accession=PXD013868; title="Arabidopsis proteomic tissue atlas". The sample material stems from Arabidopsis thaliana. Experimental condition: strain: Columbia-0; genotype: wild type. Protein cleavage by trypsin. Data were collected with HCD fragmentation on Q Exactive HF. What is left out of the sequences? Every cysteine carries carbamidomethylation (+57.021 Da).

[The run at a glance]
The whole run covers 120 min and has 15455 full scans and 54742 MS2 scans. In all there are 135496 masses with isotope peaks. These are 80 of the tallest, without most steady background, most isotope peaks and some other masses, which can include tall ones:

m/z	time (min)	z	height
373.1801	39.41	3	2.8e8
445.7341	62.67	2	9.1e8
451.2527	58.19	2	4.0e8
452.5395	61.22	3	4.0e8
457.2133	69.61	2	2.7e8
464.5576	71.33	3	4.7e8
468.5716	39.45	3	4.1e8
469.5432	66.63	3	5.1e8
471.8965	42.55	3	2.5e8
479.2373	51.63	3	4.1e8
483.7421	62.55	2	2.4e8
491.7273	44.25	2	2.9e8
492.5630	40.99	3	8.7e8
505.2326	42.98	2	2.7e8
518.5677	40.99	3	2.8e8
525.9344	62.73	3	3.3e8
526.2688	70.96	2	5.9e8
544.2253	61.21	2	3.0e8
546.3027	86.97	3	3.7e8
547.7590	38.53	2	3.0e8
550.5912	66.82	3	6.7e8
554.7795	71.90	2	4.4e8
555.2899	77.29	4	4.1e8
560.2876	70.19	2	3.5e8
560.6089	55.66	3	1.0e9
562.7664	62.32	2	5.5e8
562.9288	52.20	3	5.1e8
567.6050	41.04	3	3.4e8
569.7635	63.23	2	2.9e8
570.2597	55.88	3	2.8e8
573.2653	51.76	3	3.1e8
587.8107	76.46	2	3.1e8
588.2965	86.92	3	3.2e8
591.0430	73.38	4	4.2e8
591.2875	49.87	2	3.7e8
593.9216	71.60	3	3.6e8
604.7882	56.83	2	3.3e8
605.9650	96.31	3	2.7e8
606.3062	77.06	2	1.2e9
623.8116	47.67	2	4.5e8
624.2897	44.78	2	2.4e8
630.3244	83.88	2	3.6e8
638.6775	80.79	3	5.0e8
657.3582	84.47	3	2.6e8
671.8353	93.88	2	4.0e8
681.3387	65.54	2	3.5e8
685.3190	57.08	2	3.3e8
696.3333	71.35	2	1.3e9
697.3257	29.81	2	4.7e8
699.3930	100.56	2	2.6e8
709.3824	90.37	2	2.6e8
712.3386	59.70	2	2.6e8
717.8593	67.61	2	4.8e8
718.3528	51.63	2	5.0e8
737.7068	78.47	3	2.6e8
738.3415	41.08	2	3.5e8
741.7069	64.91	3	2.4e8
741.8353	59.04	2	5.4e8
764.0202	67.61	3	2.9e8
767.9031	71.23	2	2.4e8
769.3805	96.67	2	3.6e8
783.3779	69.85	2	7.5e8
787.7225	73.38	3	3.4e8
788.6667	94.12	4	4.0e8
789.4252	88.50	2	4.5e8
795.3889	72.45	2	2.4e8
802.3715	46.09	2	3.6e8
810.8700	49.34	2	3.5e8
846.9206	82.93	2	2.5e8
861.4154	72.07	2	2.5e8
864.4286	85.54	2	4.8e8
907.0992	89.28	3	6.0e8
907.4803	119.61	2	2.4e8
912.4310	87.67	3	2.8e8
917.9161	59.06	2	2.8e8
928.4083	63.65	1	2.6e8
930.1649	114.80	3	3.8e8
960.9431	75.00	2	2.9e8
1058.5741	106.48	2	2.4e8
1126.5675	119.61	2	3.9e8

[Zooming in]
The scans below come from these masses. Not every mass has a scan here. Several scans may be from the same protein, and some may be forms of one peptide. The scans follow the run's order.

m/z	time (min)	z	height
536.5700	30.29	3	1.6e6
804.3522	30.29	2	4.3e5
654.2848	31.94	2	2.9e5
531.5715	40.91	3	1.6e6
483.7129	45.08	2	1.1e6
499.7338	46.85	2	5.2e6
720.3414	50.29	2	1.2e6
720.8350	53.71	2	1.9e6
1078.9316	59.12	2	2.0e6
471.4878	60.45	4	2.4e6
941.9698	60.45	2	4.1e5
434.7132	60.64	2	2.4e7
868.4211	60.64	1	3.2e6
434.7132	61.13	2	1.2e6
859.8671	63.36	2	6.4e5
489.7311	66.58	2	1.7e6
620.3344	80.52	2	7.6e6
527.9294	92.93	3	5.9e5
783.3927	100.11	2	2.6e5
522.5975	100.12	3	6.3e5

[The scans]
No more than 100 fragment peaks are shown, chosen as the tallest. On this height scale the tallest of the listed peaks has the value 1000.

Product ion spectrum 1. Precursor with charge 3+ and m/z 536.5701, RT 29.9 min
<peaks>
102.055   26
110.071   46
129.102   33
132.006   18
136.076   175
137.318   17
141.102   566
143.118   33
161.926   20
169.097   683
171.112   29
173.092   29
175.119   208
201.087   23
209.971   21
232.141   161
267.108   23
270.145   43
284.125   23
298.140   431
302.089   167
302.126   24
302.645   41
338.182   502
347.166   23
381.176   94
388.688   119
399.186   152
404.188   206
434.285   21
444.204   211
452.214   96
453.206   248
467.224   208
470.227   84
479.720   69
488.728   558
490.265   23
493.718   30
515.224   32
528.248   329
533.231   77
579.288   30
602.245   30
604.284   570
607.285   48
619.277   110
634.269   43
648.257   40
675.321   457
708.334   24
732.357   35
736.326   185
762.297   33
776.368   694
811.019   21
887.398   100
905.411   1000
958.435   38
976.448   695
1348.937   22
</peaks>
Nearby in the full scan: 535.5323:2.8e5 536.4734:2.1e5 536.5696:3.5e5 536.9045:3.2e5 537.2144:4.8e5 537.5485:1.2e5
Hits:
* KIM(+15.99)DDLNNDEGDGR, probability 0.90
Matched peaks: 175.119 = y1 | 232.141 = y2 | 347.166 = y3 | 404.188 = y4 | 533.231 = y5 | 648.257 = y6 | 762.297 = y7 | 619.277 = b5 | 732.357 = b6 | 515.224 = y5-H2O | 602.245 = b5-NH3 | 102.055 = imm E

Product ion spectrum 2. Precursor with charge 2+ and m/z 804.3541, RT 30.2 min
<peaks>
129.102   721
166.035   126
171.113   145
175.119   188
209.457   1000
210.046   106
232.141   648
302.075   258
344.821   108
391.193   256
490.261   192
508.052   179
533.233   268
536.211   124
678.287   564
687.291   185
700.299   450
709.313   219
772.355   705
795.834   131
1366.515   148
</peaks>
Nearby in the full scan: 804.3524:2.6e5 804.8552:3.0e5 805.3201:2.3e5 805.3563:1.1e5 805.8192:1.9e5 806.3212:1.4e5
The same neutral mass as scan 1, in a different charge state and at about the same time. Shared peaks include that scan's y1, y2 and y5.
Hits:
* KIM(+15.99)DDLNNDEGDGR, probability 0.90
Matched peaks: 175.119 = y1 | 232.141 = y2 | 533.233 = y5 | 1366.515 = y12 | 772.355 = p-CH4SO++ | 795.834 = p-NH3++

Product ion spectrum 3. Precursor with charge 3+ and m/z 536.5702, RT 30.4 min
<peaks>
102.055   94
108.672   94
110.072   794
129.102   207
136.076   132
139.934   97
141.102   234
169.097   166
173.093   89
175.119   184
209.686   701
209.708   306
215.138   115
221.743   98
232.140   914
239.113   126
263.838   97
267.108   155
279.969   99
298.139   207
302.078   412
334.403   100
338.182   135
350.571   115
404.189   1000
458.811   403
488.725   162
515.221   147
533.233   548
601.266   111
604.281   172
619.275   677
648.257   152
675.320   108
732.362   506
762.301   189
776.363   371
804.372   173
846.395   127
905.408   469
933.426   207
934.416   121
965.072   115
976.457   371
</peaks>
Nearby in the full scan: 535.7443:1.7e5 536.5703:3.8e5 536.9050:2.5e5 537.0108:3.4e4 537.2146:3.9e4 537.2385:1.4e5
The same precursor as scan 1. Shared peaks include scan 1's b5, b6, y1, y2, y4, y5, y6 and y7.
Hits:
* KIM(+15.99)DDLNNDEGDGR, probability 0.99
Matched peaks: 175.119 = y1 | 232.140 = y2 | 404.189 = y4 | 533.233 = y5 | 648.257 = y6 | 762.301 = y7 | 619.275 = b5 | 732.362 = b6 | 846.395 = b7 | 515.221 = y5-H2O | 601.266 = b5-H2O | 102.055 = imm E

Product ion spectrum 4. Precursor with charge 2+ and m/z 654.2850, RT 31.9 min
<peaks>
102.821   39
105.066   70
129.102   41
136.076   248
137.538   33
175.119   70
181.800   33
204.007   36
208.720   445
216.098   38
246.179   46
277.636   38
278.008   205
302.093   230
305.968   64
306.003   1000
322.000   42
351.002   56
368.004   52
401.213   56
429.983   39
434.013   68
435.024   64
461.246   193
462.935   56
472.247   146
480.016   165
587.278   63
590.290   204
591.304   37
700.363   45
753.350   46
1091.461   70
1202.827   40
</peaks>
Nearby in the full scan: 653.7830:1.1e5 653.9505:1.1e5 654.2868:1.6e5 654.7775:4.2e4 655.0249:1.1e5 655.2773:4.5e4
Hits:
* SQDM(+15.99)EIDAPER at M+1, probability 0.90
Matched peaks: 175.119 = y1 | 401.213 = y3 | 472.247 = y4 | 587.278 = y5 | 700.363 = y6 | 1091.461 = y9 | 216.098 = b2

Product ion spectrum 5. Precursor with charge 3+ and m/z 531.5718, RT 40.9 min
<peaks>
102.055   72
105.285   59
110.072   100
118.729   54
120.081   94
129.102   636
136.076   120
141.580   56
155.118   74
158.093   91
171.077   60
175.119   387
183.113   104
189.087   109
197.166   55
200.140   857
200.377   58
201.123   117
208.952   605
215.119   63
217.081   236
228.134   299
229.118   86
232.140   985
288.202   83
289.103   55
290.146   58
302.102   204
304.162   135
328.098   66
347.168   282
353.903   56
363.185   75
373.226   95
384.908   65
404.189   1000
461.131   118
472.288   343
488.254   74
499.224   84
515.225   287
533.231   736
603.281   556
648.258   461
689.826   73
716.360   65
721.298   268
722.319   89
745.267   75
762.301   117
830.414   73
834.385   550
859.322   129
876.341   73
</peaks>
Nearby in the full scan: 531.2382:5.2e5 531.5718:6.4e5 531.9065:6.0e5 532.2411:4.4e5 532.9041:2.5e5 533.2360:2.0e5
Hits:
* KIMDDLNNDEGDGR at M+1, probability 0.99
Matched peaks: 175.119 = y1 | 232.140 = y2 | 347.168 = y3 | 404.189 = y4 | 533.231 = y5 | 648.258 = y6 | 762.301 = y7 | 876.341 = y8 | 373.226 = b3 | 488.254 = b4 | 603.281 = b5 | 716.360 = b6 | 830.414 = b7 | 158.093 = y1-NH3 | 515.225 = y5-H2O | 745.267 = y7-NH3 | 859.322 = y8-NH3 | 200.140 = internal LN-CO | 201.123 = internal DL-CO | 228.134 = internal LN | 229.118 = internal DL | 102.055 = imm E

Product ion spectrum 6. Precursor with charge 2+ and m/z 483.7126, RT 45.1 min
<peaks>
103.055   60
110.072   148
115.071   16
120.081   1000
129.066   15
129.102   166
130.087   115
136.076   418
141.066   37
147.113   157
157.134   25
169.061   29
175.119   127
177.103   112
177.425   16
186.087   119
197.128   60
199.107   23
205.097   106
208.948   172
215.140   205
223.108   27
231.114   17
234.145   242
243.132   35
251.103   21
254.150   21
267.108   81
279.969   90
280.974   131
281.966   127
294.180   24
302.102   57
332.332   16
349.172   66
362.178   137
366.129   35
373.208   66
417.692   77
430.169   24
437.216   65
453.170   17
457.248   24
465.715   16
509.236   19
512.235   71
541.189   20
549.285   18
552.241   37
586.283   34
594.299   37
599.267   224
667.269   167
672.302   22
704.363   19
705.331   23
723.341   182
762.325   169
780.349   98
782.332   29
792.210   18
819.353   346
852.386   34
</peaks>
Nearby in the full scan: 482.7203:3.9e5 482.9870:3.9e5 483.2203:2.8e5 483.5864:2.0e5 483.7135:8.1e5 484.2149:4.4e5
Hits:
* FGYSYDSK, probability 0.99
Matched peaks: 147.113 = y1 | 234.145 = y2 | 349.172 = y3 | 512.235 = y4 | 599.267 = y5 | 762.325 = y6 | 819.353 = y7 | 205.097 = b2 | 129.102 = y1-H2O | 130.087 = y1-NH3 | 177.103 = a2 | 223.108 = internal YS-CO | 251.103 = internal YS | 366.129 = internal SYD | 120.081 = imm F | 136.076 = imm Y

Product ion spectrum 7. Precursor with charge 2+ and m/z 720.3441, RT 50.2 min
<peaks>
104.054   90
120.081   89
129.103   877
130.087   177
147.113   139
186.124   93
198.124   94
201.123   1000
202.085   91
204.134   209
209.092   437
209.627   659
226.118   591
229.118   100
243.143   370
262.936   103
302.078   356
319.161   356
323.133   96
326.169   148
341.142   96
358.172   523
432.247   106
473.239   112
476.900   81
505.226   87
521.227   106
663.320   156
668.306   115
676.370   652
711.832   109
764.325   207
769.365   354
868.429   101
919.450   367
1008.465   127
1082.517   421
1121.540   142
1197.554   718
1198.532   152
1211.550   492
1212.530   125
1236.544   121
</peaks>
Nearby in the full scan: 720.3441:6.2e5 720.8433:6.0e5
Hits:
* NKDYGGEPFIDGK, probability 0.65
* NKDYGGEPFLDGK, probability 0.35
Mass alone cannot separate the I and L versions.
Matched peaks, taking the likeliest candidate: 147.113 = y1 | 204.134 = y2 | 319.161 = y3 | 432.247 = y4 | 676.370 = y6 | 919.450 = y9 | 1082.517 = y10 | 1197.554 = y11 | 663.320 = y12++ | 243.143 = b2 | 358.172 = b3 | 521.227 = b4 | 764.325 = b7 | 1121.540 = b10 | 1236.544 = b11 | 129.103 = y1-H2O | 130.087 = y1-NH3 | 186.124 = y2-H2O | 226.118 = b2-NH3 | 341.142 = b3-NH3 | 711.832 = p-NH3++ | 201.123 = internal ID-CO | 229.118 = internal ID | 473.239 = internal PFID | 120.081 = imm F

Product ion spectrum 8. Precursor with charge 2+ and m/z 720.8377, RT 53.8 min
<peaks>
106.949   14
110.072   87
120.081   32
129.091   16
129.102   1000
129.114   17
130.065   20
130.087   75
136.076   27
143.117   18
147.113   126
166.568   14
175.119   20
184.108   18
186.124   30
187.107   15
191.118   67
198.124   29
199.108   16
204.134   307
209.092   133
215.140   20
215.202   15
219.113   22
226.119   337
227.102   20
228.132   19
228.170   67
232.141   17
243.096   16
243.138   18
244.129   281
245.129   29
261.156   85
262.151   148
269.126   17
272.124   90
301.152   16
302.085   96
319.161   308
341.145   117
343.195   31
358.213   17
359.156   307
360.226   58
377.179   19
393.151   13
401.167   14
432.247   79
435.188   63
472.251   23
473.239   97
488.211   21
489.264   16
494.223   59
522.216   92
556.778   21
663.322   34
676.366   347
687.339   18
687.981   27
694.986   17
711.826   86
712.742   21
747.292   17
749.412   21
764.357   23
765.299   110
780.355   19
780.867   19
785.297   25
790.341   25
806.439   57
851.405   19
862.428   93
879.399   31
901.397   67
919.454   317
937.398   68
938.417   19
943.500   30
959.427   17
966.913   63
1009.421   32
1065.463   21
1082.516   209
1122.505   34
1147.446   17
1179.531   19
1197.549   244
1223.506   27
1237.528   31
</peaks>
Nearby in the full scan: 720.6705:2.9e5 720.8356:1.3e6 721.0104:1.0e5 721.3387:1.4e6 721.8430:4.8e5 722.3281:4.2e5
Hits:
* N(+0.98)KDYGGEPFIDGK, probability 0.60
* N(+0.98)KDYGGEPFLDGK, probability 0.40
Mass alone cannot separate the I and L versions.
Matched peaks, taking the likeliest candidate: 147.113 = y1 | 204.134 = y2 | 319.161 = y3 | 432.247 = y4 | 676.366 = y6 | 862.428 = y8 | 919.454 = y9 | 1082.516 = y10 | 1197.549 = y11 | 663.322 = y12++ | 244.129 = b2 | 359.156 = b3 | 522.216 = b4 | 765.299 = b7 | 1009.421 = b9 | 1122.505 = b10 | 1237.528 = b11 | 129.102 = y1-H2O | 130.087 = y1-NH3 | 186.124 = y2-H2O | 187.107 = y2-NH3 | 301.152 = y3-H2O | 1179.531 = y11-H2O | 226.119 = b2-H2O | 227.102 = b2-NH3 | 341.145 = b3-H2O | 747.292 = b7-H2O | 494.223 = a4 | 711.826 = p-H2O++ | 245.129 = internal PF | 358.213 = internal PFI | 473.239 = internal PFID | 120.081 = imm F | 136.076 = imm Y

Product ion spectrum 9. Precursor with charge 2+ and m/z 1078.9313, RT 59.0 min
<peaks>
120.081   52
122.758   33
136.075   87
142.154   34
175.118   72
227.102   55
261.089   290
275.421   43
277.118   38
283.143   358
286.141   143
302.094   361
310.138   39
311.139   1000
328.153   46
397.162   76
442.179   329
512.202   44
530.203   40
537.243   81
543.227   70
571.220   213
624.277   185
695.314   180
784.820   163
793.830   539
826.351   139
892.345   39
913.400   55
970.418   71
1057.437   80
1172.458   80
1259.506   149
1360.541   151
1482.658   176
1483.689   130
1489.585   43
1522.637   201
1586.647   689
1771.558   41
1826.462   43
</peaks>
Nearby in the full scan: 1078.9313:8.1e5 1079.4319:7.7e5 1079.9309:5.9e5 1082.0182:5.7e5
Hits:
* FYMEPETSDSGSMASGSM(+15.99)AR, probability 0.99
Matched peaks: 175.118 = y1 | 537.243 = y5 | 624.277 = y6 | 695.314 = y7 | 826.351 = y8 | 913.400 = y9 | 970.418 = y10 | 1057.437 = y11 | 1172.458 = y12 | 1259.506 = y13 | 1360.541 = y14 | 1489.585 = y15 | 1586.647 = y16 | 793.830 = y16++ | 311.139 = b2 | 442.179 = b3 | 571.220 = b4 | 1522.637 = y16-CH4SO | 784.820 = y16-H2O++ | 283.143 = a2 | 543.227 = a4 | 227.102 = internal EP | 261.089 = internal ME | 120.081 = imm F | 136.075 = imm Y

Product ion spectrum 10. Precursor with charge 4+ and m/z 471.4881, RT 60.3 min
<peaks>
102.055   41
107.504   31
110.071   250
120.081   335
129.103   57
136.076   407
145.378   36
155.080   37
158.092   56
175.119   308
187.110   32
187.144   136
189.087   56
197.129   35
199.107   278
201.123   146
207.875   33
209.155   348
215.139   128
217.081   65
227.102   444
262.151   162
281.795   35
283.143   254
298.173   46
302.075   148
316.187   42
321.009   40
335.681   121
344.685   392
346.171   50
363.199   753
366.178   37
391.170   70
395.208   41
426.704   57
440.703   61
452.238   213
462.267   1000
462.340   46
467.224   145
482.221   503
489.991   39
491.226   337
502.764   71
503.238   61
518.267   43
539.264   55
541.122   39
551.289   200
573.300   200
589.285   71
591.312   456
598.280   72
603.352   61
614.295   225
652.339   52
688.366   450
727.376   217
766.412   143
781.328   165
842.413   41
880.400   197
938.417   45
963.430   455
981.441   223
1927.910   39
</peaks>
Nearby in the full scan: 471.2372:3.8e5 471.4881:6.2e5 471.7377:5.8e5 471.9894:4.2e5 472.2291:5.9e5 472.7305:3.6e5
Hits:
* DLHHYDVTITPEVTSR, probability 0.99
Matched peaks: 175.119 = y1 | 262.151 = y2 | 363.199 = y3 | 462.267 = y4 | 591.312 = y5 | 688.366 = y6 | 344.685 = y6++ | 395.208 = y7++ | 366.178 = b3 | 503.238 = b4 | 781.328 = b6 | 391.170 = b6++ | 880.400 = b7 | 440.703 = b7++ | 981.441 = b8 | 491.226 = b8++ | 158.092 = y1-NH3 | 346.171 = y3-NH3 | 573.300 = y5-H2O | 335.681 = y6-H2O++ | 963.430 = b8-H2O | 482.221 = b8-H2O++ | 589.285 = b10-H2O++ | 201.123 = a2 | 187.144 = internal TI-CO | 189.087 = internal TS | 197.129 = internal TI-H2O | 199.107 = internal TP | 215.139 = internal TI | 227.102 = internal PE | 316.187 = internal TIT | 102.055 = imm E | 110.071 = imm H | 136.076 = imm Y

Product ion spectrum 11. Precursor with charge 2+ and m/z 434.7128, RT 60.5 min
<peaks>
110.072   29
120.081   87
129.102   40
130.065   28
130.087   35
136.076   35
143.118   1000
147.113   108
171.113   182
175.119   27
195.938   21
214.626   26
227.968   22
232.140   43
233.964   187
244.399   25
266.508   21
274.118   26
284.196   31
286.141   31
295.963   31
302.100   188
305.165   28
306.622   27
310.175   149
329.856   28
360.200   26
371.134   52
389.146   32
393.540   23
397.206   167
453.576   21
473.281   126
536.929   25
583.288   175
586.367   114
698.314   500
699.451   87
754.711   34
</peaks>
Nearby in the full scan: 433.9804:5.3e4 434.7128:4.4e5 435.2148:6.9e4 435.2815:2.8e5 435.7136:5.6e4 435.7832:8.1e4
Hits:
* GIDWSYK, probability 0.99
Matched peaks: 147.113 = y1 | 310.175 = y2 | 397.206 = y3 | 583.288 = y4 | 698.314 = y5 | 171.113 = b2 | 286.141 = b3 | 129.102 = y1-H2O | 130.087 = y1-NH3 | 143.118 = a2 | 274.118 = internal WS | 371.134 = internal DWS-H2O | 389.146 = internal DWS | 136.076 = imm Y
Apparently also in the isolation window: AVILLQGR, charge 2, m/z 435.28; its peaks: 175.119 = y1 | 232.140 = y2 | 284.196 = b3 | 360.200 = y3 | 473.281 = y4 | 586.367 = y5 | 699.451 = y6

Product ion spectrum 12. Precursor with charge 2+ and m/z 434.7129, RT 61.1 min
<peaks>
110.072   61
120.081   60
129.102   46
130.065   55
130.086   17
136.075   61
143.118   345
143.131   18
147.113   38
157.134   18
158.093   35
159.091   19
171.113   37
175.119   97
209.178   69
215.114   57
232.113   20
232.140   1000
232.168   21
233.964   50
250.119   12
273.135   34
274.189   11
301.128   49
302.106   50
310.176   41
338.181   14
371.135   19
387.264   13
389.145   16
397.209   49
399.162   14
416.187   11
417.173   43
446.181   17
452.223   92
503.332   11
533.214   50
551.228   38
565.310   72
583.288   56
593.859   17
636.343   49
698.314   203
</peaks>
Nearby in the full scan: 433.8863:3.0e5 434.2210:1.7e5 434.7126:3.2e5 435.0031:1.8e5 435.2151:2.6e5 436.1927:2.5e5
Same precursor as scan 11. Shared peaks include scan 11's b2, y1, y2, y3, y4 and y5.
Hits:
* GIDWSYK, probability 0.99
Matched peaks: 147.113 = y1 | 310.176 = y2 | 397.209 = y3 | 583.288 = y4 | 698.314 = y5 | 171.113 = b2 | 129.102 = y1-H2O | 130.086 = y1-NH3 | 143.118 = a2 | 371.135 = internal DWS-H2O | 389.145 = internal DWS | 136.075 = imm Y | 159.091 = imm W
Apparently also in the isolation window: HYYSIAINYR, charge 3, m/z 433.89; its peaks: 175.119 = y1 | 301.128 = b2 | 338.181 = y2 | 452.223 = y3 | 551.228 = b4 | 565.310 = y4 | 636.343 = y5

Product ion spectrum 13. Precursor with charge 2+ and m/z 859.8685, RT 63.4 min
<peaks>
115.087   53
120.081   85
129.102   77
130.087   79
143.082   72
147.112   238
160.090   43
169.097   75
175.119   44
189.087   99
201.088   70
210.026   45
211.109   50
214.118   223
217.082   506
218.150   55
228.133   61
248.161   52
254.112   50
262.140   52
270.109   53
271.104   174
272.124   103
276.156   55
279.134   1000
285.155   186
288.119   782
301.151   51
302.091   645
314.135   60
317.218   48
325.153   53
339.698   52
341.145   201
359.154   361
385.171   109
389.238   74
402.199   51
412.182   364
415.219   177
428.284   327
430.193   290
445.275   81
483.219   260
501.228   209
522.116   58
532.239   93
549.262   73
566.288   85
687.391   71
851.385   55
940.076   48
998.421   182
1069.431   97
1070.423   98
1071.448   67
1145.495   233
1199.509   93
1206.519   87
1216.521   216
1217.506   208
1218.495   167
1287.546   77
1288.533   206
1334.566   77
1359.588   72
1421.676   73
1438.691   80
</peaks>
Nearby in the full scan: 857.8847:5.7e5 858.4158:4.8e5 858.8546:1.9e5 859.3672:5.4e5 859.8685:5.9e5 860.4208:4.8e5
Hits: unidentified

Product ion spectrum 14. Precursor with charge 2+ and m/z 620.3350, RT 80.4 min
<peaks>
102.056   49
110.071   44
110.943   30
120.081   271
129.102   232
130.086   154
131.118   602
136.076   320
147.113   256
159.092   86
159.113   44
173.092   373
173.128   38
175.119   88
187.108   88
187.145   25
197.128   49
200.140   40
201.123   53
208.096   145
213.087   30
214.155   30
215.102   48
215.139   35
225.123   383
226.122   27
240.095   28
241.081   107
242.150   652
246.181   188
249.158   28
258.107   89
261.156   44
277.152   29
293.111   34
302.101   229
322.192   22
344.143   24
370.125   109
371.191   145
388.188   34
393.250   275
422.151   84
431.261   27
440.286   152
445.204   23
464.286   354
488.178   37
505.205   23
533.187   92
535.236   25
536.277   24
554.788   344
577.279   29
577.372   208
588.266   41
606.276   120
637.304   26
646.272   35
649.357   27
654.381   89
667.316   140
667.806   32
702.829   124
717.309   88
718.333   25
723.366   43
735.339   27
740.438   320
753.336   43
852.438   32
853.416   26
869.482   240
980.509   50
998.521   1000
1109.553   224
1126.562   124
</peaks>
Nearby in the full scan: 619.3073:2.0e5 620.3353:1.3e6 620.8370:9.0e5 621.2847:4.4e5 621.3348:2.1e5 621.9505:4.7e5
Hits:
* IQEEYLAFVK, probability 0.99
Matched peaks: 147.113 = y1 | 246.181 = y2 | 393.250 = y3 | 464.286 = y4 | 577.372 = y5 | 740.438 = y6 | 869.482 = y7 | 998.521 = y8 | 242.150 = b2 | 371.191 = b3 | 129.102 = y1-H2O | 130.086 = y1-NH3 | 980.509 = y8-H2O | 1109.553 = y9-NH3 | 554.788 = y9-H2O++ | 225.123 = b2-NH3 | 646.272 = b5-NH3 | 214.155 = a2 | 258.107 = internal QE | 293.111 = internal EY | 102.056 = imm E | 120.081 = imm F | 136.076 = imm Y

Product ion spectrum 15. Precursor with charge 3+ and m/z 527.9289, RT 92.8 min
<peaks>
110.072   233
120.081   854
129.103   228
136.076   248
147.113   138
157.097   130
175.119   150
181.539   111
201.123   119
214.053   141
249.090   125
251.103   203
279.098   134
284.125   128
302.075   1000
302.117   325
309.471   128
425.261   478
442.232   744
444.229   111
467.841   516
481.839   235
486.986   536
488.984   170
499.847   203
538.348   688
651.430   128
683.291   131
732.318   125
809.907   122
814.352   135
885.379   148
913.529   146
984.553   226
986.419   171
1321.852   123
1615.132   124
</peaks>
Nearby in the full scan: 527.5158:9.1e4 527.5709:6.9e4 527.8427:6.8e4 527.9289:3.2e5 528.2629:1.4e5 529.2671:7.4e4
Hits:
* TM(+15.99)DYAADFIIHLR, probability 0.99
Matched peaks: 175.119 = y1 | 425.261 = y3 | 538.348 = y4 | 651.430 = y5 | 913.529 = y7 | 984.553 = y8 | 249.090 = b2 | 110.072 = imm H | 120.081 = imm F | 136.076 = imm Y

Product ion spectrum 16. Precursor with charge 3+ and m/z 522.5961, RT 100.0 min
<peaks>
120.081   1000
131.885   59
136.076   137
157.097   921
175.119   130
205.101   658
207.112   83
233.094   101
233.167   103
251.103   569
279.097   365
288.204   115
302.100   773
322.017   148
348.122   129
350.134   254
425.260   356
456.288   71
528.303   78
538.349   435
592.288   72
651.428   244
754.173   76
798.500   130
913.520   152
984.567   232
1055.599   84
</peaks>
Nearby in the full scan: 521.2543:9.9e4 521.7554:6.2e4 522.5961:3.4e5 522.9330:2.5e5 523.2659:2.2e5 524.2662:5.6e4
Compared with scan 15, the neutral mass is about 16.00 Da lighter. Recurring here: that scan's y1, y3, y4, y5, y7 and y8. Shifted by that mass: that scan's b2 to 233.094.
Hits:
* TMDYAADFIIHLR, probability 0.99
Matched peaks: 175.119 = y1 | 288.204 = y2 | 425.260 = y3 | 538.349 = y4 | 651.428 = y5 | 798.500 = y6 | 913.520 = y7 | 984.567 = y8 | 1055.599 = y9 | 528.303 = y9++ | 233.094 = b2 | 348.122 = b3 | 205.101 = a2 | 251.103 = internal DY-CO | 279.097 = internal DY | 350.134 = internal DYA | 120.081 = imm F | 136.076 = imm Y

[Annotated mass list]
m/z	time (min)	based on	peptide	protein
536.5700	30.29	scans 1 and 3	KIM(+15.99)DDLNNDEGDGR	PDR2
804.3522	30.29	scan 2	KIM(+15.99)DDLNNDEGDGR	PDR2
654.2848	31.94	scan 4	SQDM(+15.99)EIDAPER at M+1	MED33A
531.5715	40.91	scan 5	KIMDDLNNDEGDGR at M+1	PDR2
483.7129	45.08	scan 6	FGYSYDSK	MED33A
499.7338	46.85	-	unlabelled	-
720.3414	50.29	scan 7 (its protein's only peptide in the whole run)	NKDYGGEPFIDGK (I or L uncertain)	MORF8 (rests on one peptide)
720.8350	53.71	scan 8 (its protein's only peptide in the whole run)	N(+0.98)KDYGGEPFIDGK (I or L uncertain)	MORF8 (rests on one peptide)
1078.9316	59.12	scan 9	FYMEPETSDSGSMASGSM(+15.99)AR	AGO1
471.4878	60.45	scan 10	DLHHYDVTITPEVTSR	AGO1
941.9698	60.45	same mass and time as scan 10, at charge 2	DLHHYDVTITPEVTSR	AGO1
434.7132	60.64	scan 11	GIDWSYK	PDR2
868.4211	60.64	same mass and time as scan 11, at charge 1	GIDWSYK	PDR2
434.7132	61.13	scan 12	GIDWSYK	PDR2
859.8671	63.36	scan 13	unlabelled	-
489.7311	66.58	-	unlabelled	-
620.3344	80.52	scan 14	IQEEYLAFVK	PDR2
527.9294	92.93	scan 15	TM(+15.99)DYAADFIIHLR	MED33A
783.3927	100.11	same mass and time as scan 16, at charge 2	TMDYAADFIIHLR	MED33A
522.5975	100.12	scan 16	TMDYAADFIIHLR	MED33A

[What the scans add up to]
- Scans 1, 2, 3, 5, 11, 12 and 14: 3 peptides of Probable manganese-transporting ATPase PDR2 (PDR2, Q9LT02). These scans cover residues 555-561, 597-606 and 894-907 of its 1179 residues.
- Scans 4, 6, 15 and 16: 3 peptides of Mediator of RNA polymerase II transcription subunit 33A (MED33A, Q9LUG9). These scans cover residues 191-201, 285-292 and 1296-1308 of its 1309 residues.
- Scans 9 and 10: 2 peptides of Protein argonaute 1 (AGO1, O04379). These scans cover residues 207-222 and 994-1013 of its 1048 residues.